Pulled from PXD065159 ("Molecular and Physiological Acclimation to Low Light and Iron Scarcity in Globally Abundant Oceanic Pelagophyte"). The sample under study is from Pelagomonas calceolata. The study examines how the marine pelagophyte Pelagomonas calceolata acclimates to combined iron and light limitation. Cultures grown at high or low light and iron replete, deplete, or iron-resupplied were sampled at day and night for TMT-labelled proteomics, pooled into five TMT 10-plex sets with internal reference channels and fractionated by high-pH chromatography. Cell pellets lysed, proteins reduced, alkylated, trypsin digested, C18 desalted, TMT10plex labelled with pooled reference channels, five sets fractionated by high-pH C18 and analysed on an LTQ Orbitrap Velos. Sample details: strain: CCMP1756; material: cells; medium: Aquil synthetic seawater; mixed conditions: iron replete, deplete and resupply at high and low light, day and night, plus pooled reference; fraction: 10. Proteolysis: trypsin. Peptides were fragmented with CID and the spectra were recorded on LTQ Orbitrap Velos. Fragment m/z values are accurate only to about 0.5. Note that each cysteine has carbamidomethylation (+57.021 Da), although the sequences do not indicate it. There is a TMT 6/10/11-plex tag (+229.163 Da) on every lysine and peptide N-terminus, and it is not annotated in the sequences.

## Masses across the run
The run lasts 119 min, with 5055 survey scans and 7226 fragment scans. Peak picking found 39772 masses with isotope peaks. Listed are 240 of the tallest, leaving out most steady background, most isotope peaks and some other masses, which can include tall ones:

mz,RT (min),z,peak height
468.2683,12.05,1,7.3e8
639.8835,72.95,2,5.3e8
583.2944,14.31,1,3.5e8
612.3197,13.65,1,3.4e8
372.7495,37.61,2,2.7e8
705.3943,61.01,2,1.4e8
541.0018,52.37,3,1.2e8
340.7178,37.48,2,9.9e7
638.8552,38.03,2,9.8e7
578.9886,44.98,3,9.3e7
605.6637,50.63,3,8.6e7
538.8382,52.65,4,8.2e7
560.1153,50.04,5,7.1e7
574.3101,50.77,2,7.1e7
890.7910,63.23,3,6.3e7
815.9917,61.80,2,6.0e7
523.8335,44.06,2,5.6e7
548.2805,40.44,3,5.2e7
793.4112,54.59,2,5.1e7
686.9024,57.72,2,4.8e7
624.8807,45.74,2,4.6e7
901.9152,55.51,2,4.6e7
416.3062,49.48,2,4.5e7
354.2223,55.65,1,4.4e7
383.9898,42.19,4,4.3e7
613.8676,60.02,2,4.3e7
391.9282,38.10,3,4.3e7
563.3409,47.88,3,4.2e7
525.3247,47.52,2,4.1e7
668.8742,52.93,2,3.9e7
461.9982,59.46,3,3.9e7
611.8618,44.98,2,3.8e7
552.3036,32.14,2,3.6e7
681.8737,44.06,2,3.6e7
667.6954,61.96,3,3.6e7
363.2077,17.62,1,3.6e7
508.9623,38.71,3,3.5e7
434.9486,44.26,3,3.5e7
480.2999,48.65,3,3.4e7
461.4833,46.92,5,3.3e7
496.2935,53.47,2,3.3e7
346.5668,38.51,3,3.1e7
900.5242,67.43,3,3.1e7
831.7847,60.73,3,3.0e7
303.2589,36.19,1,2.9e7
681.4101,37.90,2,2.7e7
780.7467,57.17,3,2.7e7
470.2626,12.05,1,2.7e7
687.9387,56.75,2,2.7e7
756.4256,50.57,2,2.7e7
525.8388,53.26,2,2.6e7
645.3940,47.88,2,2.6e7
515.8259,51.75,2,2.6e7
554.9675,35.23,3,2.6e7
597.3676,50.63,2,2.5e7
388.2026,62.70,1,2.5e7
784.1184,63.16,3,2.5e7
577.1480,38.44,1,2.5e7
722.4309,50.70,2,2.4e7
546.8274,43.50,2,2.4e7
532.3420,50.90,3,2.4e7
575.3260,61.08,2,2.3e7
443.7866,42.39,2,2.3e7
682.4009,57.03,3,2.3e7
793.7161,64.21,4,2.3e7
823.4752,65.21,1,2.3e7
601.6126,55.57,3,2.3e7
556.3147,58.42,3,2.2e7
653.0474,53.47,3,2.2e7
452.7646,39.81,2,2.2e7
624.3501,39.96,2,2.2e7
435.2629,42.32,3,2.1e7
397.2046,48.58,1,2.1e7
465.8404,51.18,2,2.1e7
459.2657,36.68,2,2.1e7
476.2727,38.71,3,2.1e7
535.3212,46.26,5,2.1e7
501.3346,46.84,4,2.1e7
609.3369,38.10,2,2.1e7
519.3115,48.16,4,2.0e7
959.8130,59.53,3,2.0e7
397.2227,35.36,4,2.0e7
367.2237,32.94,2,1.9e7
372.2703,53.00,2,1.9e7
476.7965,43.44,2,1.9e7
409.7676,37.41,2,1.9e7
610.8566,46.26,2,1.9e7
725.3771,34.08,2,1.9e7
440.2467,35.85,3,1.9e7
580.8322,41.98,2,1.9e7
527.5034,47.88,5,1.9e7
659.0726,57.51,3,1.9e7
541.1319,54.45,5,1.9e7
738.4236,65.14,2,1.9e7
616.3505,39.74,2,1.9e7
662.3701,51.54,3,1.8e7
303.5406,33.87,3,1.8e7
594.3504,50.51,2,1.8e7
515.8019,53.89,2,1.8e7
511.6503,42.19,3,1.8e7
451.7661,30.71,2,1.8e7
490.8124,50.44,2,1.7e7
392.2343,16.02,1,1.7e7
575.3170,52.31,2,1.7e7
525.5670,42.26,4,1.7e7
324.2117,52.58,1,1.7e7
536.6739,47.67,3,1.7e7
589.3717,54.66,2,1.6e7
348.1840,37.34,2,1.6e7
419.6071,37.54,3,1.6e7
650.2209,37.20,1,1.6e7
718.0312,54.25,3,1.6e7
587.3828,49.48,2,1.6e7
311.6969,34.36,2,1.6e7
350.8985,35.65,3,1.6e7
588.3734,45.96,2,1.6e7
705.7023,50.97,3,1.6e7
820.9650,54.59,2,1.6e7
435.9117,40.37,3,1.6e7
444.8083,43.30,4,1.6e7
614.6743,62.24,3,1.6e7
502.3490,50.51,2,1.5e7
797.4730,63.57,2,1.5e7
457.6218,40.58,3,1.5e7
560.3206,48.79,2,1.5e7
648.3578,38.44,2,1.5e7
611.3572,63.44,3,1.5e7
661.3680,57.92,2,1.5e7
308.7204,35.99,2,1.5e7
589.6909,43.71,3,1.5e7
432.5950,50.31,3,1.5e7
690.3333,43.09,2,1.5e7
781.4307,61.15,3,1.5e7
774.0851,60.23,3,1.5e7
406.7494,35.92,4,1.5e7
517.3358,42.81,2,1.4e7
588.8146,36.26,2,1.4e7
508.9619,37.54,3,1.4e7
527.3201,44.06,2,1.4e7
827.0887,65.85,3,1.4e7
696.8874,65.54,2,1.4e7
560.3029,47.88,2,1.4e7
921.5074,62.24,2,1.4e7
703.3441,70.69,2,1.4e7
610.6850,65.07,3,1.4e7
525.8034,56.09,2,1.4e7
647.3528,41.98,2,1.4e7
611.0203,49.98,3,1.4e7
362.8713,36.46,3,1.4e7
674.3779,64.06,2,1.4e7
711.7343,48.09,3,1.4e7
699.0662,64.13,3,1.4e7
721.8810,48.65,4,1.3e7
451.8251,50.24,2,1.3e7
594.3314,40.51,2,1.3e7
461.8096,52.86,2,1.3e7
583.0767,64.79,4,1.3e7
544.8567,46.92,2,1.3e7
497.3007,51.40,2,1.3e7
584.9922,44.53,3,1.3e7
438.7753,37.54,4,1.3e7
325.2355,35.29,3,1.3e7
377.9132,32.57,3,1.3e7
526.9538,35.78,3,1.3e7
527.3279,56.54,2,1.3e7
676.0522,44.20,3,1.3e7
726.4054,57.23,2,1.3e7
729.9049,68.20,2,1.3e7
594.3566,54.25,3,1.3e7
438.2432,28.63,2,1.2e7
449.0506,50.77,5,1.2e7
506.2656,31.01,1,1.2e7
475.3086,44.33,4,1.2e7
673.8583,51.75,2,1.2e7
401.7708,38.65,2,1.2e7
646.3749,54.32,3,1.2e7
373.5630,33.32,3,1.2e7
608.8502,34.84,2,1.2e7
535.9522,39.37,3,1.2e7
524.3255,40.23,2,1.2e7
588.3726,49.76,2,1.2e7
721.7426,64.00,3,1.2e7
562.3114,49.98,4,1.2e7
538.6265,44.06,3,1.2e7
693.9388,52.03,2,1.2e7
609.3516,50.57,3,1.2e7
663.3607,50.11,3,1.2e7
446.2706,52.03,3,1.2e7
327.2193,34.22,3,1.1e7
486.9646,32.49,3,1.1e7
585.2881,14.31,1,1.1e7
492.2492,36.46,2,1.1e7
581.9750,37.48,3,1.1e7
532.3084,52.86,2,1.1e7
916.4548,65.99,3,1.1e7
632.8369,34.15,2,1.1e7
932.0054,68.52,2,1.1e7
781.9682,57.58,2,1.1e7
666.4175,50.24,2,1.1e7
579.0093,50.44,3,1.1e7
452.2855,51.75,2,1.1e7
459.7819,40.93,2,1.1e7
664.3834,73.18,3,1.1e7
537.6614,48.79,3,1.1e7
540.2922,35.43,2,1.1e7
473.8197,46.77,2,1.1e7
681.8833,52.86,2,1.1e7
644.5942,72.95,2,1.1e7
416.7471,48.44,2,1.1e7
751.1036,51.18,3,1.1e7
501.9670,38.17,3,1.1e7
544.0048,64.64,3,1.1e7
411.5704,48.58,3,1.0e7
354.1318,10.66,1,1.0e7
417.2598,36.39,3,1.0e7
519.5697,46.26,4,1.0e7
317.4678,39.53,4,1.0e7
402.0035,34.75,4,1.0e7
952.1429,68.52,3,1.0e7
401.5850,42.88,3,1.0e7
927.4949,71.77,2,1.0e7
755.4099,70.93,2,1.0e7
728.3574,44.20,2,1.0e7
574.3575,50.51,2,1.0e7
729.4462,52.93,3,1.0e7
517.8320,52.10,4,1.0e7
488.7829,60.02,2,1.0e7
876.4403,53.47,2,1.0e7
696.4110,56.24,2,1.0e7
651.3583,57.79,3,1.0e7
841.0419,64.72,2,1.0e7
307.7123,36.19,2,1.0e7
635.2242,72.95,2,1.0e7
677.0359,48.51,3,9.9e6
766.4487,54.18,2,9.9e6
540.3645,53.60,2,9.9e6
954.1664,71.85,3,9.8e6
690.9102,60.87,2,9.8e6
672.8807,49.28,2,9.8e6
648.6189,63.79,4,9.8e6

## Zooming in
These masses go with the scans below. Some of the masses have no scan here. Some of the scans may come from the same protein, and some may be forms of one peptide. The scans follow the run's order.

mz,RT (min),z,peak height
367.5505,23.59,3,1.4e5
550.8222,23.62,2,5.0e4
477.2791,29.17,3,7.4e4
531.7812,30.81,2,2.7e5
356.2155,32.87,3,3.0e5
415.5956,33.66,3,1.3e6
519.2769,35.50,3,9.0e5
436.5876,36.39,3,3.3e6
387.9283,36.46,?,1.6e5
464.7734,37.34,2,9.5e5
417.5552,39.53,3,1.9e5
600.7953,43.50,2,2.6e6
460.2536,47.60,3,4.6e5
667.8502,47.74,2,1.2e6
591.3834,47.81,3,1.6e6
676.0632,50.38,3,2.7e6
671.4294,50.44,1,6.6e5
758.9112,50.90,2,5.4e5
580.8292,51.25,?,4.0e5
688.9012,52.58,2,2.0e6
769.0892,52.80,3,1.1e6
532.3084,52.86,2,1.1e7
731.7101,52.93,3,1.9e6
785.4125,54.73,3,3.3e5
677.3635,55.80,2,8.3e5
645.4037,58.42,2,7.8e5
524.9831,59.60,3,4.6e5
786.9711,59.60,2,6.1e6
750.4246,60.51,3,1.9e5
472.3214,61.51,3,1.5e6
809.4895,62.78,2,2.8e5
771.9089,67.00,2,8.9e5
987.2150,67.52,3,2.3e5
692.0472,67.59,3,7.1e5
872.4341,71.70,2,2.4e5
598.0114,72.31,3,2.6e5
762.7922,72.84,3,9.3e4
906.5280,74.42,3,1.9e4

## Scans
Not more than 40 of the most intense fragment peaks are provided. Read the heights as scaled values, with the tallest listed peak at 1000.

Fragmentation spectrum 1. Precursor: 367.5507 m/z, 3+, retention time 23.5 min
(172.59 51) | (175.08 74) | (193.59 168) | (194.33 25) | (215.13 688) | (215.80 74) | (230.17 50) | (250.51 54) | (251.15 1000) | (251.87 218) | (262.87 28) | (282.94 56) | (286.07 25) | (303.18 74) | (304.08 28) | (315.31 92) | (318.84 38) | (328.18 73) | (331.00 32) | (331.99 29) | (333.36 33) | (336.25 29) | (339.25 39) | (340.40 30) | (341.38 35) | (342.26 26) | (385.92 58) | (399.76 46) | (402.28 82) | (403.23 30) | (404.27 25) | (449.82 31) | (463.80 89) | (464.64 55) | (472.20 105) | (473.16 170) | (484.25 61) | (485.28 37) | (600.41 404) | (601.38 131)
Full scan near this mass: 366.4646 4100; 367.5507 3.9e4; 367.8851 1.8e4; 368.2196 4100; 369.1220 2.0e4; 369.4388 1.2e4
Ions assigned:
ion	m/z
y1	175.08
y2	303.18
y3	402.28
y5	600.41
b1++	193.59
b2++	251.15
b5++	399.76
b6++	463.80
b2-NH3	484.25
y3 isotope	403.23
y5 isotope	601.38
Peptide call: RDPTVQR
How sure: firm

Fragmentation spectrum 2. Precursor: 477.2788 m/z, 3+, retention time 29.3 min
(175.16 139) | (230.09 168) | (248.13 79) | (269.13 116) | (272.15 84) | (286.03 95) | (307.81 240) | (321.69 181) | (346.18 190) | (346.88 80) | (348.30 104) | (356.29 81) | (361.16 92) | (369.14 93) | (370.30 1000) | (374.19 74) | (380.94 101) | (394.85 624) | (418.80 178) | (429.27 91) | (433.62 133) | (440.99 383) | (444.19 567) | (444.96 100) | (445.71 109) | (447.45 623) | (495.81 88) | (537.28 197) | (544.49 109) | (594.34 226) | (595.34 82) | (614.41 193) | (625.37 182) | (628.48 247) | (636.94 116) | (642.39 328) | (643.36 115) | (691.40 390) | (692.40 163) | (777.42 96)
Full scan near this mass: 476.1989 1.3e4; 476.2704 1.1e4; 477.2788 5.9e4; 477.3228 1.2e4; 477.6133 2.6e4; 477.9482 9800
Ions assigned:
ion	m/z
y1	175.16
y5	537.28
y5++	269.13
y6	594.34
y7	691.40
y7++	346.18
y8++	394.85
b5	642.39
b5++	321.69
b6++	370.30
b7++	418.80
b8++	447.45
b9++	495.81
b10++	544.49
b12++	628.48
b5-NH3	625.37
a5	614.41
y6 isotope	595.34
b5 isotope	643.36
y7 isotope	692.40
Peptide call: RGGAAPPGPPPAR
How sure: firm

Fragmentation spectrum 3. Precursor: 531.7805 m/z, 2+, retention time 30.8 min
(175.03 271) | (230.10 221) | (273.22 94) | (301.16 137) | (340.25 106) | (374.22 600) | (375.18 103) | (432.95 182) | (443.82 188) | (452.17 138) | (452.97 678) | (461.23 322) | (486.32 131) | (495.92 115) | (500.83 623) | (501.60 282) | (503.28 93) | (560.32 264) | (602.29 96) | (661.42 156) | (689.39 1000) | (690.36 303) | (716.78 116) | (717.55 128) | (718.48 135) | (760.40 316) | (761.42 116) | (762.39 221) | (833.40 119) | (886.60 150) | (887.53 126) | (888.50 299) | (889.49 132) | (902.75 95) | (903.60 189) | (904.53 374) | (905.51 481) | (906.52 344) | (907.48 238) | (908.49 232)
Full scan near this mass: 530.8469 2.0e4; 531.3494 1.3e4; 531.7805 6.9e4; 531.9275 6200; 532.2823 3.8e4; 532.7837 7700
Ions assigned:
ion	m/z
y1	175.03
y3	374.22
y4	503.28
y5	602.29
y6	762.39
b1	301.16
b2	461.23
b3	560.32
b4	689.39
b5	760.40
b6	888.50
a1	273.22
y3 isotope	375.18
b4 isotope	690.36
b5 isotope	761.42
b6 isotope	889.49
Peptide call: ACVEAQR
How sure: firm

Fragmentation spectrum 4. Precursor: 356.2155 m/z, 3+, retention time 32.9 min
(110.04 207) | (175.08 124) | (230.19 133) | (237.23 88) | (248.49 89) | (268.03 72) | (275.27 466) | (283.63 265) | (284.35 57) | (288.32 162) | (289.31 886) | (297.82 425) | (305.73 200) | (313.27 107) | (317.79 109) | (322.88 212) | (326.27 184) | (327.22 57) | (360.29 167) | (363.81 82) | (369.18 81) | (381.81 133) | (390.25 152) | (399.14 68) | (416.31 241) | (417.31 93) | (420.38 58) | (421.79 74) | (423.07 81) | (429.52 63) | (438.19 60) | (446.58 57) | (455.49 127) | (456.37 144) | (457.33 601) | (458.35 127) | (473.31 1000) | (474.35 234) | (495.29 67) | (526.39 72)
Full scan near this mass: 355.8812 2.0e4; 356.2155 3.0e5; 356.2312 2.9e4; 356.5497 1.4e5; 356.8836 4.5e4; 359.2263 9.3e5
Ions assigned:
ion	m/z
y1	175.08
y2	288.32
y3	416.31
y4	473.31
y4++	237.23
y5++	305.73
b2	457.33
b3++	297.82
b4++	326.27
b5++	390.25
H immonium	110.04
y3 isotope	417.31
b2 isotope	458.35
y4 isotope	474.35
Peptide call: LNHGQIR
How sure: firm

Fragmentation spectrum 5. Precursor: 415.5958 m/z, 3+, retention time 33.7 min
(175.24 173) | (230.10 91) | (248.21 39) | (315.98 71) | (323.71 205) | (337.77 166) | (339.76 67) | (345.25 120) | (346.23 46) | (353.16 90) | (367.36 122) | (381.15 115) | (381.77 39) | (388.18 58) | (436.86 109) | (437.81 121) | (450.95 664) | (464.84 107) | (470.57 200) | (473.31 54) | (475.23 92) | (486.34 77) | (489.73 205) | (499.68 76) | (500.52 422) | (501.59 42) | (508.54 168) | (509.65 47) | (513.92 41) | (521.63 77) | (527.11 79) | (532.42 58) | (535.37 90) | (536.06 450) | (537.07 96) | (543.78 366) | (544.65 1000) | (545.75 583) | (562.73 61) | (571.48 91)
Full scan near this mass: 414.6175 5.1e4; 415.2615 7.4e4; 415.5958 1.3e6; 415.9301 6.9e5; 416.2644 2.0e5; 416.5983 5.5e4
Ions assigned:
ion	m/z
y1	175.24
y3	345.25
y5	571.48
y6++	464.84
b2++	337.77
b4++	450.95
b5++	500.52
b6++	536.06
Peptide call: SKPEVAR
How sure: fair

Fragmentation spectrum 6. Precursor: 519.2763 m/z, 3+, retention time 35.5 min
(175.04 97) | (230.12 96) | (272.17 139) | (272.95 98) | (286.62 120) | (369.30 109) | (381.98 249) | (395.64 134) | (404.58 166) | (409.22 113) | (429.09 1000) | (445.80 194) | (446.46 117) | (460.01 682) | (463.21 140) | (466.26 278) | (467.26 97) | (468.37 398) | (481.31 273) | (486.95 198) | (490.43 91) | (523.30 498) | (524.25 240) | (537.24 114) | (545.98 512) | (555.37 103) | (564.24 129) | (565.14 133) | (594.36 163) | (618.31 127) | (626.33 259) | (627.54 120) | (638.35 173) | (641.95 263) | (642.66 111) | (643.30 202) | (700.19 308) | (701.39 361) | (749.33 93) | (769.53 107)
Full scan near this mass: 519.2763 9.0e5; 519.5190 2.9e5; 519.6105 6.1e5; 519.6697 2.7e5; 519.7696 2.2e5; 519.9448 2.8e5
Ions assigned:
ion	m/z
y1	175.04
y2	272.17
y3	369.30
y4	466.26
y5	523.30
y6	638.35
b6++	460.01
b8++	545.98
b9++	594.36
y7-NH3	749.33
b4-NH3	626.33
b4 or b10++	643.30
y4 isotope	467.26
Peptide call: RGEAFQDGPPPR
How sure: firm

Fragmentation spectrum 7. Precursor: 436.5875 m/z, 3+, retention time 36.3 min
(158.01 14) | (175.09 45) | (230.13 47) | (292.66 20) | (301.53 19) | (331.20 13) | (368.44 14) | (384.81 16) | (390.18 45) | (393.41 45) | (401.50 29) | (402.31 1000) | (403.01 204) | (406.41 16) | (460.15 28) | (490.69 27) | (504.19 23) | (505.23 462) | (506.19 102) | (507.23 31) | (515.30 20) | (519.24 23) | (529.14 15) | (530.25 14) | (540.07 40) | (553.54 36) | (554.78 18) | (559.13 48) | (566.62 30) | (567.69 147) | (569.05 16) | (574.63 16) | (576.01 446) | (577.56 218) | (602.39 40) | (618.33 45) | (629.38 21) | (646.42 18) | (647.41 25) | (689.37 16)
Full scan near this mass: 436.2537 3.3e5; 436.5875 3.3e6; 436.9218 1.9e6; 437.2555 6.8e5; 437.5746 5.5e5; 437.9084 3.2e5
Ions assigned:
ion	m/z
y1	175.09
y5++	402.31
b1	390.18
b2	505.23
b3	618.33
b6++	567.69
y3-NH3	602.39
b2 isotope	506.19
Peptide call: CDLASKR
How sure: firm

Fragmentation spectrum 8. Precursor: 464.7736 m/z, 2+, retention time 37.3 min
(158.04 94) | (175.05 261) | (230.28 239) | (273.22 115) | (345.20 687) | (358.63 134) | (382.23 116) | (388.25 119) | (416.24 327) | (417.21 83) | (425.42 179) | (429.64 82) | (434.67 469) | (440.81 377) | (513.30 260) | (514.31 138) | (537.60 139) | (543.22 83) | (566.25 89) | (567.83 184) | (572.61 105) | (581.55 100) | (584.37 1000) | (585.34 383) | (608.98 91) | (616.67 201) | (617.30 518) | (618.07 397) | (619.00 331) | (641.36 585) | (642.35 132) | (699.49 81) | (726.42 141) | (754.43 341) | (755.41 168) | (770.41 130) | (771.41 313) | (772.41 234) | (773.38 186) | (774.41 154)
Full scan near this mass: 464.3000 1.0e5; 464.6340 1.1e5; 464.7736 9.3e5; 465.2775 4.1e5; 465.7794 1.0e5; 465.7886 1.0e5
Ions assigned:
ion	m/z
y1	175.05
y6	584.37
b5	641.36
b6	754.43
a2	388.25
a6	726.42
y3 or b1	345.20
y4 or b2	416.24
b3 or y5	513.30
y6 isotope	585.34
b5 isotope	642.35
b6 isotope	755.41
Peptide call: DAPAGLR
How sure: firm

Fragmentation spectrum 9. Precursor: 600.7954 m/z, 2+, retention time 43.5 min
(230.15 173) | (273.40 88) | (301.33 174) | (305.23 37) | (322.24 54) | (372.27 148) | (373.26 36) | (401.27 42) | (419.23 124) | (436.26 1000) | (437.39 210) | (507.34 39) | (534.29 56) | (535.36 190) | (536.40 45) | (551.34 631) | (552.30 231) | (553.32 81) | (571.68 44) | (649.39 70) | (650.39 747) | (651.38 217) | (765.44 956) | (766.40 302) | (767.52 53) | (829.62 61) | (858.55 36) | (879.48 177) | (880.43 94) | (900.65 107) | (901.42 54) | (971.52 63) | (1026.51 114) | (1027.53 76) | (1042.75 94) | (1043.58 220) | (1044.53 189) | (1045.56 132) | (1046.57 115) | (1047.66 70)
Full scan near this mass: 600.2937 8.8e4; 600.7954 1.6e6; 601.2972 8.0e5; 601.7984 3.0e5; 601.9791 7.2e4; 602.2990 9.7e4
Ions assigned:
ion	m/z
y2	322.24
y3	436.26
y4	551.34
b1	301.33
b2	372.27
b3	535.36
b4	650.39
b5	765.44
b6	879.48
b7	1026.51
y2-NH3	305.23
y3-NH3	419.23
y4-NH3	534.29
y5-NH3	649.39
a1	273.40
a3	507.34
b2 isotope	373.26
y3 isotope	437.39
b3 isotope	536.40
y4 isotope	552.30
b4 isotope	651.38
b5 isotope	766.40
b6 isotope	880.43
b7 isotope	1027.53
Peptide call: AAYDDNFR
How sure: firm

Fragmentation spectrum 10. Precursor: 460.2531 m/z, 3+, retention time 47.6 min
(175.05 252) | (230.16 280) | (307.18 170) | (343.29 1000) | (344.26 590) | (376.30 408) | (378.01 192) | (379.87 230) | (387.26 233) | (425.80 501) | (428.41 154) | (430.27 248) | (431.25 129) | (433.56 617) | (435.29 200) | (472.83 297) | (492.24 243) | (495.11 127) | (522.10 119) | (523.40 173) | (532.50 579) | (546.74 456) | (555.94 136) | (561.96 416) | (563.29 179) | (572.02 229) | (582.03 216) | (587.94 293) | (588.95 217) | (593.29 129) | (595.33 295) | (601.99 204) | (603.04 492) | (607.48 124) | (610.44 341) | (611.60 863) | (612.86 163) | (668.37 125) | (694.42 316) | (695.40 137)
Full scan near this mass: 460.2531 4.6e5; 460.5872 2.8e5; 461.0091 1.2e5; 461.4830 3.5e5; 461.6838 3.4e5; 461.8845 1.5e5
Ions assigned:
ion	m/z
y1	175.05
y3	435.29
y4	595.33
y5	694.42
b4++	343.29
b6++	472.83
b7++	546.74
b8++	603.04
y5 isotope	695.40
Peptide call: SRPDVCFLR
How sure: firm

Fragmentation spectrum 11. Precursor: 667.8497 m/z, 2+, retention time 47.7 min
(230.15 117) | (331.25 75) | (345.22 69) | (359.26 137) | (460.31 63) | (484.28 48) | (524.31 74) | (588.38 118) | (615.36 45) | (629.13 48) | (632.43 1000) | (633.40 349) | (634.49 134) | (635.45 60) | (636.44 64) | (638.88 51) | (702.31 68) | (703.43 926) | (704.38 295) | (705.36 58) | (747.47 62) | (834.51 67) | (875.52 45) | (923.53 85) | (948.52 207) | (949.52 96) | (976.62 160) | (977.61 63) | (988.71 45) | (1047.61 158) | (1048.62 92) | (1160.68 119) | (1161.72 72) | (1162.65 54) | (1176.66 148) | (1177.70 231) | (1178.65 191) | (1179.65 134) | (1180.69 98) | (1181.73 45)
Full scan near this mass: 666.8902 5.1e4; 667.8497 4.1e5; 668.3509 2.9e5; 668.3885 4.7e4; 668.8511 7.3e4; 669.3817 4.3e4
Ions assigned:
ion	m/z
y5	632.43
y6	747.47
y7	875.52
y8	976.62
b1	359.26
b2	460.31
b3	588.38
b4	703.43
b5	834.51
b6	948.52
b7	1047.61
b8	1160.68
y4-NH3	484.28
y5-NH3	615.36
a1	331.25
y5 isotope	633.40
b4 isotope	704.38
b6 isotope	949.52
y8 isotope	977.61
b7 isotope	1048.62
b8 isotope	1161.72
Peptide call: ETQDMNVLR
How sure: firm

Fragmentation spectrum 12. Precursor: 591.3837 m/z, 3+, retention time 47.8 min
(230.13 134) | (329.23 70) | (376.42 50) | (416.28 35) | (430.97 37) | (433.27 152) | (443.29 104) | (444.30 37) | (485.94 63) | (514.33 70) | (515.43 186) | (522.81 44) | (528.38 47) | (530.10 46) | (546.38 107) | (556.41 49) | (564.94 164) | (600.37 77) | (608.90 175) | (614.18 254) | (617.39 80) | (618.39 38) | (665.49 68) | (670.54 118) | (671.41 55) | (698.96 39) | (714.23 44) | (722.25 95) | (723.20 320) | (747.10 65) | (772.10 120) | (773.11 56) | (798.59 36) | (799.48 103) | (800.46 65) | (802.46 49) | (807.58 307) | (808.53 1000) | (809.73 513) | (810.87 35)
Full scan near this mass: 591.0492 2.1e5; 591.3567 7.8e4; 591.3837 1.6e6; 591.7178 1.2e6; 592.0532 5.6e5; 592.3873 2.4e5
Ions assigned:
ion	m/z
y2	433.27
y3	546.38
y4	617.39
y6	802.46
y8++	608.90
y9++	665.49
y10++	722.25
b1	329.23
b2	443.29
b3	556.41
b5++	485.94
b6++	514.33
b8++	614.18
b9++	670.54
b10++	698.96
y2-NH3	416.28
b2 isotope	444.30
y4 isotope	618.39
Peptide call: VNIGKGQAIGK
How sure: firm

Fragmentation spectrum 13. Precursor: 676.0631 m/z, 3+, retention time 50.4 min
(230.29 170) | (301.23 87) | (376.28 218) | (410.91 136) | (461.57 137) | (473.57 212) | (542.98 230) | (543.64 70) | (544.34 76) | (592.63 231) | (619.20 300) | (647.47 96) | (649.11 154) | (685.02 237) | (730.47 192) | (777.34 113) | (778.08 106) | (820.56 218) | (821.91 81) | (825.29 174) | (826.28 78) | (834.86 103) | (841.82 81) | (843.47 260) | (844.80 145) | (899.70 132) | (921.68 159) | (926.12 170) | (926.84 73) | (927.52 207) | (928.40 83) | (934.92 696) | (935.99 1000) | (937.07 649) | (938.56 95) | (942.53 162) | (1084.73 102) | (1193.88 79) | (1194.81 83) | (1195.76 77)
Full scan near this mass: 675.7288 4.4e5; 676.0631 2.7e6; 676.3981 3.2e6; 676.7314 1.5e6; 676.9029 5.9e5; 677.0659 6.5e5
Ions assigned:
ion	m/z
y1	376.28
y3	820.56
y3++	410.91
y4	921.68
y4++	461.57
y5	1084.73
y5++	542.98
y6++	592.63
y7++	649.11
y10++	777.34
y11++	841.82
b3	544.34
b5	730.47
b6	843.47
b7	942.53
b10++	647.47
Peptide call: NEADALVYTSKK
How sure: firm

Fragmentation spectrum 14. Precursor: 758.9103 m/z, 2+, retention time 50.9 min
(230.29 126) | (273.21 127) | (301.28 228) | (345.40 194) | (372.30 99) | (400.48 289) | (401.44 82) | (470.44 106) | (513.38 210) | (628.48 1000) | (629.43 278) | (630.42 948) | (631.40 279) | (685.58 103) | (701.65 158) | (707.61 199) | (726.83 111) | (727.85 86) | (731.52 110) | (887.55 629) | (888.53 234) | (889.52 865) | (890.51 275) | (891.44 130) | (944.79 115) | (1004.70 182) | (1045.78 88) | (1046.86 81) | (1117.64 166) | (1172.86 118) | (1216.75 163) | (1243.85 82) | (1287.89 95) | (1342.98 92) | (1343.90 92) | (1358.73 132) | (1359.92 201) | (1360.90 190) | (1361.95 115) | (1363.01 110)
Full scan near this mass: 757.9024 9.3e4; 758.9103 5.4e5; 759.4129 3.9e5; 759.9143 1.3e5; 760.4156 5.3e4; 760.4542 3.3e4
Ions assigned:
ion	m/z
y3	345.40
y6	630.42
y9	889.52
y11	1117.64
y12	1216.75
b1	301.28
b2	400.48
b3	513.38
b4	628.48
b5	685.58
b7	887.55
b11	1243.85
a1	273.21
a2	372.30
b2 isotope	401.44
b4 isotope	629.43
y6 isotope	631.40
b7 isotope	888.53
y9 isotope	890.51
Peptide call: AVLDGSDGVEAVR
How sure: firm

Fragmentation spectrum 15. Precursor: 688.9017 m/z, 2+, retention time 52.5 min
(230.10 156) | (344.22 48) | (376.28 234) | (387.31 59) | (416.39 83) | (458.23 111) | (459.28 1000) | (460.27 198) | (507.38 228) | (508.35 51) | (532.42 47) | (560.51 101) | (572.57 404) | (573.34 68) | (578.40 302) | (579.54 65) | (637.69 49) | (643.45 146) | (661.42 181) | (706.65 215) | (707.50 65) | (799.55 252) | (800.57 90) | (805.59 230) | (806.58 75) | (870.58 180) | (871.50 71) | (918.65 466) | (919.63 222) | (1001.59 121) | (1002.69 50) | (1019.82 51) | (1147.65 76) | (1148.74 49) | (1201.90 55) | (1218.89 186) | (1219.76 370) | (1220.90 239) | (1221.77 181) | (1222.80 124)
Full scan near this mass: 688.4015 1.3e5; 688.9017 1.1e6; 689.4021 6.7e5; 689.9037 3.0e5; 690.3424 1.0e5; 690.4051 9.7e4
Ions assigned:
ion	m/z
y1	376.28
y2	507.38
y3	578.40
y4	706.65
y5	805.59
y6	918.65
b2	344.22
b3	459.28
b4	572.57
b6	799.55
b7	870.58
b8	1001.59
y3-H2O	560.51
a5	643.45
b3 isotope	460.27
y2 isotope	508.35
y3 isotope	579.54
y4 isotope	707.50
b6 isotope	800.57
y5 isotope	806.58
b7 isotope	871.50
y6 isotope	919.63
b8 isotope	1002.69
Peptide call: GGDIVQAMK
How sure: firm

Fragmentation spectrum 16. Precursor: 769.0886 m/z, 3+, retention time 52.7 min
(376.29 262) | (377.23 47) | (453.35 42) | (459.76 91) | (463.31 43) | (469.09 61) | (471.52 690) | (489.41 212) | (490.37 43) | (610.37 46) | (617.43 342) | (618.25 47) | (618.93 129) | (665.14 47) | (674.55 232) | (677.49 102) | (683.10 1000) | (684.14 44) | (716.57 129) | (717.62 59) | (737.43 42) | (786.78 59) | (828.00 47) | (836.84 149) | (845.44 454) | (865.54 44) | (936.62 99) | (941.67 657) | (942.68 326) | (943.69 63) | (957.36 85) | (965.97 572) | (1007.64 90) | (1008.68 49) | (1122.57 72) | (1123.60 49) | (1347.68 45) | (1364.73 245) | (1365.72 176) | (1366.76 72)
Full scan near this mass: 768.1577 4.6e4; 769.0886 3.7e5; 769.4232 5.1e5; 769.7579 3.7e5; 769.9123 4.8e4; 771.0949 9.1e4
Ions assigned:
ion	m/z
y1	376.29
y2	489.41
y3	617.43
y4	716.57
y6	941.67
y6++	471.52
b4	677.49
b6	865.54
b7	936.62
b8	1007.64
b9	1122.57
b10++	618.93
b11	1364.73
b11++	683.10
b16++	965.97
b11-NH3	1347.68
y1 isotope	377.23
y2 isotope	490.37
y3 isotope	618.25
y4 isotope	717.62
y6 isotope	942.68
b8 isotope	1008.68
b9 isotope	1123.60
b11 isotope	1365.72
Peptide call: AQTFSTAADNQPQVQIK
How sure: firm

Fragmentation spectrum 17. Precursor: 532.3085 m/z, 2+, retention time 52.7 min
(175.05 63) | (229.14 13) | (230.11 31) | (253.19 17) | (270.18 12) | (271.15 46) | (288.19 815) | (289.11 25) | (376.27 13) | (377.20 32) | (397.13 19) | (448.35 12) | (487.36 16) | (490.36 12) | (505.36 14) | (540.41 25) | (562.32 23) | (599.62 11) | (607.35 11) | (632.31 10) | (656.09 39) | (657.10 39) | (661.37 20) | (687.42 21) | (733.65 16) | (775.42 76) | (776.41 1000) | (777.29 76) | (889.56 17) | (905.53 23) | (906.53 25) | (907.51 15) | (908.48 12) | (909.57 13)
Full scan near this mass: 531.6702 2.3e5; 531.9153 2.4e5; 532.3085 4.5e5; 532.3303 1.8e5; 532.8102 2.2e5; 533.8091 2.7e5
Ions assigned:
ion	m/z
y1	175.05
y2	288.19
y6	687.42
b1	377.20
b3	562.32
b4	661.37
b5	776.41
y2-NH3	271.15
b5 isotope	777.29
Peptide call: FANVDIR
How sure: firm

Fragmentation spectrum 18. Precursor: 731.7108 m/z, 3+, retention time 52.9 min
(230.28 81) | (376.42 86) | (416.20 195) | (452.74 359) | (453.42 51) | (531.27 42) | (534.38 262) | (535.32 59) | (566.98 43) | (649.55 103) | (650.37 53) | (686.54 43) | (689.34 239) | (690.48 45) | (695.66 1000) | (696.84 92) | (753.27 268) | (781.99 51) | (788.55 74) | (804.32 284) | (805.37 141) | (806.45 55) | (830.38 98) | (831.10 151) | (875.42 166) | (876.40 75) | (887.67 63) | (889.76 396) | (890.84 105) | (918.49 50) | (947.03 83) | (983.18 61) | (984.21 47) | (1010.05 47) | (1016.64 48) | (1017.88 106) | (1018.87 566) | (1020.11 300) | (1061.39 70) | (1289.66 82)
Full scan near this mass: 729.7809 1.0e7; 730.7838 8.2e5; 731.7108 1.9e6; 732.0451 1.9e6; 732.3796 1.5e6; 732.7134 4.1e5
Ions assigned:
ion	m/z
y1	376.42
y3	534.38
y4	649.55
y6++	452.74
y8++	566.98
y10++	695.66
y11++	753.27
y14++	889.76
y15++	947.03
b2	416.20
b5	689.34
b6	804.32
b7	875.42
b8	1061.39
b8++	531.27
b10	1289.66
b13++	830.38
y5-NH3	788.55
y6-NH3	887.67
y7-NH3	1016.64
y3 isotope	535.32
y4 isotope	650.37
b5 isotope	690.48
b7 isotope	876.40
Peptide call: ADASDDAWVEVRDGTK
How sure: firm

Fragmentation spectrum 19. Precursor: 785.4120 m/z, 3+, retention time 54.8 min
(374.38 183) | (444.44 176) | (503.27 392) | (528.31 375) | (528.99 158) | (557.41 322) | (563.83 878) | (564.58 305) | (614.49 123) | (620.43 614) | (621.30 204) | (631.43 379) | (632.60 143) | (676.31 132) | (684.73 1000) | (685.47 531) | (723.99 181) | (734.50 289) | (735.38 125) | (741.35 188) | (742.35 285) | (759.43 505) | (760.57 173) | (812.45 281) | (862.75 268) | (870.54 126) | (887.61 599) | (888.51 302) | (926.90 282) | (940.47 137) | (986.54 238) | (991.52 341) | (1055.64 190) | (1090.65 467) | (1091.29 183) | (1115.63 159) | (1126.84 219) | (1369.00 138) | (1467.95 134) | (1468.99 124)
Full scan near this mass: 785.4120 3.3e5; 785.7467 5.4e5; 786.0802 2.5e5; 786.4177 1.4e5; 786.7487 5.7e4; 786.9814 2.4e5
Ions assigned:
ion	m/z
y3	374.38
y4	503.27
y5	631.43
y6	759.43
y7	887.61
y7++	444.44
y8	986.54
y9	1115.63
b5	812.45
b6	940.47
b7	1055.64
b7++	528.31
b8	1126.84
b8++	563.83
b9++	620.43
b10	1369.00
b11	1467.95
b11++	734.50
b13++	862.75
b14++	926.90
b17++	1090.65
y6-H2O	741.35
y6-NH3	742.35
y7-NH3	870.54
a3	557.41
y5-NH3 or y10++	614.49
b10++ or b4	684.73
y5 isotope	632.60
y6 isotope	760.57
y7 isotope	888.51
b11 isotope	1468.99
Peptide call: VQQVQQDALEVQQQEQAR
How sure: firm

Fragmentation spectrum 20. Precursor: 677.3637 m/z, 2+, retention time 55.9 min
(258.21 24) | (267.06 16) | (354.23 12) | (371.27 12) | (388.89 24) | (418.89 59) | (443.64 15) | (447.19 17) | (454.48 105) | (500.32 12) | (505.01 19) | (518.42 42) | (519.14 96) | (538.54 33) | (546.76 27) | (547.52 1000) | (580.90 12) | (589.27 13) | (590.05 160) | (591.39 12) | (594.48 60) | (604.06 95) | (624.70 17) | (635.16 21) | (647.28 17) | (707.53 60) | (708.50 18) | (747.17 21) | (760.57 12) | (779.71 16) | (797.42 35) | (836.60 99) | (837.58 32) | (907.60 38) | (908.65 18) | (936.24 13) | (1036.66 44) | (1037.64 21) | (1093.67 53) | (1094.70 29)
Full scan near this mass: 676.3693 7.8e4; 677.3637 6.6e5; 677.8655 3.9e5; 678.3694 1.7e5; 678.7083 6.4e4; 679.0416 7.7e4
Ions assigned:
ion	m/z
y5	518.42
b3	594.48
b4	707.53
b5	836.60
b5++	418.89
b6	907.60
b6++	454.48
b7	1036.66
b7++	519.14
b8	1093.67
b8++	547.52
b9++	604.06
y5-H2O	500.32
b4 isotope	708.50
b5 isotope	837.58
b6 isotope	908.65
b7 isotope	1037.64
b8 isotope	1094.70
Peptide call: HNILEAEGIE
How sure: firm

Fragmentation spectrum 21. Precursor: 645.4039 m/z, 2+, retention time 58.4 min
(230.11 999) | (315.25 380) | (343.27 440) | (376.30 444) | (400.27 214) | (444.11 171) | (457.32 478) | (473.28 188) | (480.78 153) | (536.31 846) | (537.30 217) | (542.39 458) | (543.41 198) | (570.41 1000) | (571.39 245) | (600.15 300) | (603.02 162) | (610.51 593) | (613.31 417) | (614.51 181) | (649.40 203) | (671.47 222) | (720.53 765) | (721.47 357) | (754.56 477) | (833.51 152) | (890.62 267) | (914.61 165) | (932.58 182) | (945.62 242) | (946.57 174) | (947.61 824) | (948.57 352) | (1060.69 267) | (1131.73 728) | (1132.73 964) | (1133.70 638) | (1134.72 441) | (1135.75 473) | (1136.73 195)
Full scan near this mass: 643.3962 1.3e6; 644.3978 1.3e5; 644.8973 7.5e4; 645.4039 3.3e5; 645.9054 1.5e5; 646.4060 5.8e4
Ions assigned:
ion	m/z
y1	376.30
y2	536.31
y3	649.40
y4	720.53
y5	833.51
y6	890.62
y7	947.61
b1	343.27
b2	400.27
b3	457.32
b4	570.41
b6	754.56
b7	914.61
a1	315.25
y2 isotope	537.30
b4 isotope	571.39
y4 isotope	721.47
y7 isotope	948.57
Peptide call: LGGLAICK
How sure: firm

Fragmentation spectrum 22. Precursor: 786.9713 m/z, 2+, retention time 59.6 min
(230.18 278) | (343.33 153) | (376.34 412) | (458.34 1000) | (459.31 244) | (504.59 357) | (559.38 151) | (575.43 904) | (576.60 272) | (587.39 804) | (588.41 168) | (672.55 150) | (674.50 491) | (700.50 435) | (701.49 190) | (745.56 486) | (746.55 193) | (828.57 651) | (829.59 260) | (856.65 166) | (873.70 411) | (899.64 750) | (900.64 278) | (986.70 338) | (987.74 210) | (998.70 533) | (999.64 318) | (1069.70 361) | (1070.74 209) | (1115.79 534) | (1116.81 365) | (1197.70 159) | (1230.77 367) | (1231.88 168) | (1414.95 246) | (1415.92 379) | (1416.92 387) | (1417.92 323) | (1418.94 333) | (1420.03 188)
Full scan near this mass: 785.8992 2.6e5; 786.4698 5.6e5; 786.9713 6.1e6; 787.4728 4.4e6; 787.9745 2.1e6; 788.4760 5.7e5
Ions assigned:
ion	m/z
y1	376.34
y2	504.59
y3	575.43
y4	674.50
y5	745.56
y6	873.70
y7	986.70
y8	1115.79
y9	1230.77
b1	343.33
b2	458.34
b3	587.39
b4	700.50
b5	828.57
b6	899.64
b7	998.70
b8	1069.70
b9	1197.70
y6-NH3	856.65
a3	559.38
a4	672.55
b2 isotope	459.31
y3 isotope	576.60
b3 isotope	588.41
b4 isotope	701.49
y5 isotope	746.55
b5 isotope	829.59
b6 isotope	900.64
y7 isotope	987.74
b7 isotope	999.64
b8 isotope	1070.74
y8 isotope	1116.81
y9 isotope	1231.88
Peptide call: IDELQAVAQK
How sure: firm

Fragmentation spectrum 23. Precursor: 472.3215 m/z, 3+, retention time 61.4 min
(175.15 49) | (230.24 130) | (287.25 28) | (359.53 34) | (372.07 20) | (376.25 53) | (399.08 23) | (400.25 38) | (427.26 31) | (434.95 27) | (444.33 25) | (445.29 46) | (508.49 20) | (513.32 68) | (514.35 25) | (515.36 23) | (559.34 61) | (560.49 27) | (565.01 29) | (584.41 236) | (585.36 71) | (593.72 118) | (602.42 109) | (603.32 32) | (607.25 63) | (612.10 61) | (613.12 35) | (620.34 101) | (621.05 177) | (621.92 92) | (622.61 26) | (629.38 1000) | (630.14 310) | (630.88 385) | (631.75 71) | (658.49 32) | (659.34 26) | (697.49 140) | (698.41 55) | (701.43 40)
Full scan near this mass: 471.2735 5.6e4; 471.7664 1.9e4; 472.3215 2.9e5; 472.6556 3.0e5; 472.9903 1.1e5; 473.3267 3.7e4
Ions assigned:
ion	m/z
y1	175.15
y7++	508.49
y8++	565.01
b1	287.25
b2	400.25
b3	513.32
b4	584.41
b5	697.49
b8++	621.05
y3-NH3	602.42
b4 isotope	585.36
y3-NH3 isotope	603.32
b5 isotope	698.41
Peptide call: GLLALVSKR
How sure: firm

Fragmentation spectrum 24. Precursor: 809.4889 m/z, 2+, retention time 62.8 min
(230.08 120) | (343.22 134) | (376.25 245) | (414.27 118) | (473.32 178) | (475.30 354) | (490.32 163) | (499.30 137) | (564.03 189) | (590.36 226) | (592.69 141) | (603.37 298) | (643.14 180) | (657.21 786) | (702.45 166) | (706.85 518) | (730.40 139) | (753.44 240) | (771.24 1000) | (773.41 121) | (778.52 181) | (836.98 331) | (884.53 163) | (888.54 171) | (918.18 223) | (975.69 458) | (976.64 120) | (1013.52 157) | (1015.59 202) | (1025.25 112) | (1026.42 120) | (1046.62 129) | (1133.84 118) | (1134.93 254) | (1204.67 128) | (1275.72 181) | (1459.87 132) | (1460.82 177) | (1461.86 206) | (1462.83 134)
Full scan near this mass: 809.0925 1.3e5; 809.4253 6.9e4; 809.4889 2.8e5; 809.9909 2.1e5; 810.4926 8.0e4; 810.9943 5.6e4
Ions assigned:
ion	m/z
y1	376.25
y2	490.32
y3	603.37
y4	702.45
y5	888.54
y7	1046.62
y9	1204.67
y10	1275.72
b1	343.22
b2	414.27
b6	730.40
b8	1015.59
y2-NH3	473.32
Peptide call: IAGTGTWVLNK
How sure: firm

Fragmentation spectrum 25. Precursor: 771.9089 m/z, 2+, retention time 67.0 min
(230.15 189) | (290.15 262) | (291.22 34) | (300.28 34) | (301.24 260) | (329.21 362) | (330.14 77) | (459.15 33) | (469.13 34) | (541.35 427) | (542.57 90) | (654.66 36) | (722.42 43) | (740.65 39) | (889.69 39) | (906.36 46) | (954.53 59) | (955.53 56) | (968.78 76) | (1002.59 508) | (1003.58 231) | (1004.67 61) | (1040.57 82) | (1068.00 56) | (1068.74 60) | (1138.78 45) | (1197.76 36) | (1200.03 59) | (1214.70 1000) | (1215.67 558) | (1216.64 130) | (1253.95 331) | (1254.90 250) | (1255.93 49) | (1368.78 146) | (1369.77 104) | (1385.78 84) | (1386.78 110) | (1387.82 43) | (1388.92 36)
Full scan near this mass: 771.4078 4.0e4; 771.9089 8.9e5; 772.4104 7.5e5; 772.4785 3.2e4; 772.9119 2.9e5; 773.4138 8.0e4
Ions assigned:
ion	m/z
y2	290.15
y7	889.69
y8	1002.59
y10	1214.70
b1	329.21
b3	541.35
b4	654.66
b6	954.53
b8	1138.78
b9	1253.95
b10	1368.78
y4-NH3	459.15
y10-NH3	1197.76
a1	301.24
a5	740.65
y8 isotope	1003.58
y10 isotope	1215.67
b9 isotope	1254.90
b10 isotope	1369.77
Peptide call: VPDLNWIADDR
How sure: firm

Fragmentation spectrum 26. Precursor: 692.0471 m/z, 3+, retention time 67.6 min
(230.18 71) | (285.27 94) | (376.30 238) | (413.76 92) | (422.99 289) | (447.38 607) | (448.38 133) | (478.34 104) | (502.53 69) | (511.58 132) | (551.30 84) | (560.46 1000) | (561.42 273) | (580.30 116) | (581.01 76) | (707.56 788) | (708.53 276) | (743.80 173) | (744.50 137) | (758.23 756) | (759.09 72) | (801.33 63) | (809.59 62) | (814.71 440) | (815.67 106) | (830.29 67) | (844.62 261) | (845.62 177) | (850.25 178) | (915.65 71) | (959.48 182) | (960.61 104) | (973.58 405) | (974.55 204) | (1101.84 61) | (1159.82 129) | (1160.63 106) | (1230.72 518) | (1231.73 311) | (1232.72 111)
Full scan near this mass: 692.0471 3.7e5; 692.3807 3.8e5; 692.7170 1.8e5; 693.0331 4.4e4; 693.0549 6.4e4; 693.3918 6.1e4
Ions assigned:
ion	m/z
y1	376.30
y2	447.38
y3	560.46
y4	707.56
y5	844.62
y6	915.65
y7	1101.84
y7++	551.30
y12++	830.29
b6	973.58
b7++	580.30
b10++	758.23
b11++	814.71
b12++	850.25
b6-H2O++	478.34
y5++ or b5++	422.99
b8 or y8	1230.72
y2 isotope	448.38
y3 isotope	561.42
y4 isotope	708.53
y5 isotope	845.62
b6 isotope	974.55
Peptide call: WVNNTEWAHFLAK
How sure: firm

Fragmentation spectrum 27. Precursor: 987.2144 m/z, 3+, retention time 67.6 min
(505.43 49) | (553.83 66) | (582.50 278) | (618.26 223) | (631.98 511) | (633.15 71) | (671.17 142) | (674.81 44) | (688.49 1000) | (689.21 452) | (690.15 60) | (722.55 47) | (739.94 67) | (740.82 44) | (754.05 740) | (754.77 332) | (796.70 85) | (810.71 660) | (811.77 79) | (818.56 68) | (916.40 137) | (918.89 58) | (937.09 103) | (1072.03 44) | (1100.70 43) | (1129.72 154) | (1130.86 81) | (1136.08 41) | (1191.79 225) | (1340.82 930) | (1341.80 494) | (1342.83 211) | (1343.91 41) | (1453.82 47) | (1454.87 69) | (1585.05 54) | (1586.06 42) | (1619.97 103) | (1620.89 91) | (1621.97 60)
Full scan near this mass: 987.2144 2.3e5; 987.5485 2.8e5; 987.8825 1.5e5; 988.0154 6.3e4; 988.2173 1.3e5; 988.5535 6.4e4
Ions assigned:
ion	m/z
y2	505.43
y5	818.56
y8	1129.72
y10	1340.82
y10++	671.17
y11	1453.82
y12	1585.05
b4	722.55
b8++	553.83
b9++	582.50
b10++	631.98
b11++	688.49
b12++	754.05
b13	1619.97
b13++	810.71
b15++	916.40
b19++	1136.08
y8 isotope	1130.86
y10 isotope	1341.80
y12 isotope	1586.06
b13 isotope	1620.89
Peptide call: LLEHGAQQGVLMLPNPDVEALEK
How sure: firm

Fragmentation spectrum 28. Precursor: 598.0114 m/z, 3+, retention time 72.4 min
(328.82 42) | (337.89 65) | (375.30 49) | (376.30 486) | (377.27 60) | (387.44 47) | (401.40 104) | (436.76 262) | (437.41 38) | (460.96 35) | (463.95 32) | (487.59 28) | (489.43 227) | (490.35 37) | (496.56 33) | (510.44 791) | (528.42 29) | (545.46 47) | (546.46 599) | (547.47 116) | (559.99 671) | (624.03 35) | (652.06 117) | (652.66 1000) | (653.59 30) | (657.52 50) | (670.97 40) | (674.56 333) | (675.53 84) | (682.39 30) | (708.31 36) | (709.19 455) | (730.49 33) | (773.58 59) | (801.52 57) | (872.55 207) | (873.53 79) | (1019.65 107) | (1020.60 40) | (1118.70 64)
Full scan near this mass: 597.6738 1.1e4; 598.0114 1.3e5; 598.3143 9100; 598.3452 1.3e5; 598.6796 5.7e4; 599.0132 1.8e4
Ions assigned:
ion	m/z
y1	376.30
y2	489.43
y3	546.46
y4	674.56
y4++	337.89
y5	773.58
y5++	387.44
y6++	460.96
y7++	496.56
b5	730.49
b6	801.52
b6++	401.40
b7	872.55
b7++	436.76
b8	1019.65
b8++	510.44
b9	1118.70
b9++	559.99
b10++	624.03
b11++	652.66
b12++	709.19
y3-H2O	528.42
y4-NH3	657.52
y1 isotope	377.27
y2 isotope	490.35
y3 isotope	547.47
y4 isotope	675.53
b7 isotope	873.53
b8 isotope	1020.60
Peptide call: DAAGWAAFVQGLK
How sure: firm

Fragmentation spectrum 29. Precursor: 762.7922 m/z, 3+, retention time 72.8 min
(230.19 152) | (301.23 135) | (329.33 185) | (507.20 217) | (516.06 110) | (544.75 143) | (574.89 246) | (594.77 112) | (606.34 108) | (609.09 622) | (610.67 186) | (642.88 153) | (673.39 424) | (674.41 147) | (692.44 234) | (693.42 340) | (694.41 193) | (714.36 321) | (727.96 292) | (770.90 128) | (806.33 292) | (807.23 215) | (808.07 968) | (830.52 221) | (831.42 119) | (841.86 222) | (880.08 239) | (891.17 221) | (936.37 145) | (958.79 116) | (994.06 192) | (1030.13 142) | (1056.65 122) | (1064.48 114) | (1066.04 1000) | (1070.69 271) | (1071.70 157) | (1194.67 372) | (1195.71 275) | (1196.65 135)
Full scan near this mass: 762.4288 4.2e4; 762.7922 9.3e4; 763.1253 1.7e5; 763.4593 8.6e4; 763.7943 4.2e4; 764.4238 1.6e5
Ions assigned:
ion	m/z
y9	1070.69
y16++	994.06
b1	301.23
b5	673.39
b6++	516.06
b8++	609.09
b10++	714.36
b11++	770.90
b12++	806.33
b14++	936.37
b16++	1056.65
b5 isotope	674.41
y9 isotope	1071.70
Peptide call: AASVDKGEPLLAFLLQR
How sure: fair

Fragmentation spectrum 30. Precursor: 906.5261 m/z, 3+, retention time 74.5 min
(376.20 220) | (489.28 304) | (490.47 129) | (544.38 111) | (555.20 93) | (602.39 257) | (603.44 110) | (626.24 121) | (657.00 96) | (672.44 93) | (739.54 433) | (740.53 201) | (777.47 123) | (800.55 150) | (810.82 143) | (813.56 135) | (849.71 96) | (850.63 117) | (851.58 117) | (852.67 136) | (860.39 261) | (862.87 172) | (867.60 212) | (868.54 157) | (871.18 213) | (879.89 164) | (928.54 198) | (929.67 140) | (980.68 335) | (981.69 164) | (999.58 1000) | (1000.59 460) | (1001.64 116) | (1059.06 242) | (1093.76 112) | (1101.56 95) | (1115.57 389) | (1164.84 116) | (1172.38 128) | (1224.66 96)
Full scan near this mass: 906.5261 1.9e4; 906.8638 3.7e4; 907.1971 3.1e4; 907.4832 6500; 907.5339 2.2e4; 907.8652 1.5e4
Ions assigned:
ion	m/z
y1	376.20
y2	489.28
y3	602.39
y4	739.54
y5	867.60
y6	980.68
y7	1093.76
y8	1164.84
b3	544.38
b4	672.44
b5	800.55
b6	928.54
b7	999.58
b9	1224.66
b12++	777.47
b17++	1059.06
b18++	1115.57
y13++ or b14-H2O++	860.39
y2 isotope	490.47
y3 isotope	603.44
y4 isotope	740.53
b6 isotope	929.67
y6 isotope	981.69
b7 isotope	1000.59
Peptide call: NISQQQAPQSLEAIIQHLLK
How sure: firm

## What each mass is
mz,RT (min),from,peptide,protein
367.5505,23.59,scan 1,RDPTVQR,Nuclear pore protein (A0A8J2T2I6)
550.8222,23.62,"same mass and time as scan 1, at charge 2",RDPTVQR,Nuclear pore protein (A0A8J2T2I6)
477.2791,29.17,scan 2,RGGAAPPGPPPAR,Eukaryotic translation initiation factor 3 subunit A (A0A7S3ZQV0)
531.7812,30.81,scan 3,ACVEAQR,Pyruvate kinase (A0A7S3ZP39)
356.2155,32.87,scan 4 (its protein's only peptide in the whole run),LNHGQIR,Plus3 domain-containing protein (A0A7S4A040) (rests on one peptide)
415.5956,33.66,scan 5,SKPEVAR (uncertain),"MBD domain-containing protein (A0A7S4ECV6), if the peptide is right"
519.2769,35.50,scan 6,RGEAFQDGPPPR,Eukaryotic translation initiation factor 3 subunit A (A0A7S3ZQV0)
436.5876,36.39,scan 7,CDLASKR,Uncharacterized protein (A0A6U1KLQ8)
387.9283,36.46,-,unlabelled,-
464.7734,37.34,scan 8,DAPAGLR,phosphoserine transaminase (A0A6S8RHA1)
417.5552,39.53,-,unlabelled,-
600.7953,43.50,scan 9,AAYDDNFR,Uncharacterized protein (A0A8J2SKW7)
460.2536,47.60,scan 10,SRPDVCFLR,C3H1-type domain-containing protein (A0A8J2SEV7)
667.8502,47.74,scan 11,ETQDMNVLR,Nuclear pore protein (A0A8J2T2I6)
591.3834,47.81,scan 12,VNIGKGQAIGK,Uncharacterized protein (A0A6U1KLQ8)
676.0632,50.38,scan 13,NEADALVYTSKK,Chaperone DnaK (A0A8J2SSY5)
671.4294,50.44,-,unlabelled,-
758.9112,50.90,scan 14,AVLDGSDGVEAVR,Uncharacterized protein (A0A8J2WUD0)
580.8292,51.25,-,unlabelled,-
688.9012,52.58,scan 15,GGDIVQAMK,Uncharacterized protein (A0A7S4E8M4)
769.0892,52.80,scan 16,AQTFSTAADNQPQVQIK,Chaperone DnaK (A0A8J2SSY5)
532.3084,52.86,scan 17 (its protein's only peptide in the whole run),FANVDIR,"30S ribosomal protein S9, chloroplastic (A0A7S3ZMH9) (rests on one peptide)"
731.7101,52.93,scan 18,ADASDDAWVEVRDGTK,Chaperone DnaK (A0A8J2SSY5)
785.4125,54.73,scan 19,VQQVQQDALEVQQQEQAR,RNA helicase (A0A7S3ZVM0)
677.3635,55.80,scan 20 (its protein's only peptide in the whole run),HNILEAEGIE,Poly [ADP-ribose] polymerase (A0A8J2WS60) (rests on one peptide)
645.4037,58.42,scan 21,LGGLAICK,Pyruvate kinase (A0A7S3ZP39)
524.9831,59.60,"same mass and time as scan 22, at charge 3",IDELQAVAQK,Chaperone DnaK (A0A8J2SSY5)
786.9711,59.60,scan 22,IDELQAVAQK,Chaperone DnaK (A0A8J2SSY5)
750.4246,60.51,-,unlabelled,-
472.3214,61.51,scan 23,GLLALVSKR,30S ribosomal protein S15 (A0A7S4A3Z3)
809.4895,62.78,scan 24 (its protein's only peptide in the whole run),IAGTGTWVLNK,ferroxidase (A0A7S4A4H1) (rests on one peptide)
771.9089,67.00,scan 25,VPDLNWIADDR,phosphoserine transaminase (A0A6S8RHA1)
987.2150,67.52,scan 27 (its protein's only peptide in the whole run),LLEHGAQQGVLMLPNPDVEALEK,Uncharacterized protein (A0A8J2SCH4) (rests on one peptide)
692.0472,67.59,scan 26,WVNNTEWAHFLAK,phosphoserine transaminase (A0A6S8RHA1)
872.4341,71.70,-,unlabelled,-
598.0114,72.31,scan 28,DAAGWAAFVQGLK,MBD domain-containing protein (A0A7S4ECV6)
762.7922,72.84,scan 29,AASVDKGEPLLAFLLQR (uncertain),"Uncharacterized protein (A0A8J2WUD0), if the peptide is right"
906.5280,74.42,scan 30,NISQQQAPQSLEAIIQHLLK,Eukaryotic translation initiation factor 3 subunit A (A0A7S3ZQV0)

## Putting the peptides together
- Scans 1 and 11: 2 peptides of Nuclear pore protein (PECAL_6P10680, A0A8J2T2I6). These scans cover residues 330-338 and 810-816 of its 901 residues.
- Scans 2, 6 and 30: 3 peptides of Eukaryotic translation initiation factor 3 subunit A (PCAL00307_LOCUS6359, A0A7S3ZQV0). These scans cover residues 77-96, 1020-1031 and 1061-1073 of its 1103 residues.
- Scans 3 and 21: 2 peptides of Pyruvate kinase (PCAL00307_LOCUS4936, A0A7S3ZP39). These scans cover residues 99-106 and 403-409 of its 495 residues.
- Scans 7 and 12: 2 peptides of Uncharacterized protein (PCAL00307_LOCUS5367, A0A6U1KLQ8). These scans cover residues 123-129 and 185-195 of its 201 residues.
- Scans 8, 25 and 26: 3 peptides of phosphoserine transaminase (PCAL00307_LOCUS2820, A0A6S8RHA1). These scans cover residues 174-184, 309-321 and 363-369 of its 396 residues.
- Scans 13, 16, 18 and 22: 4 peptides of Chaperone DnaK (PECAL_4P13820, A0A8J2SSY5). These scans cover residues 121-136, 446-462, 560-571 and 611-620 of its 660 residues.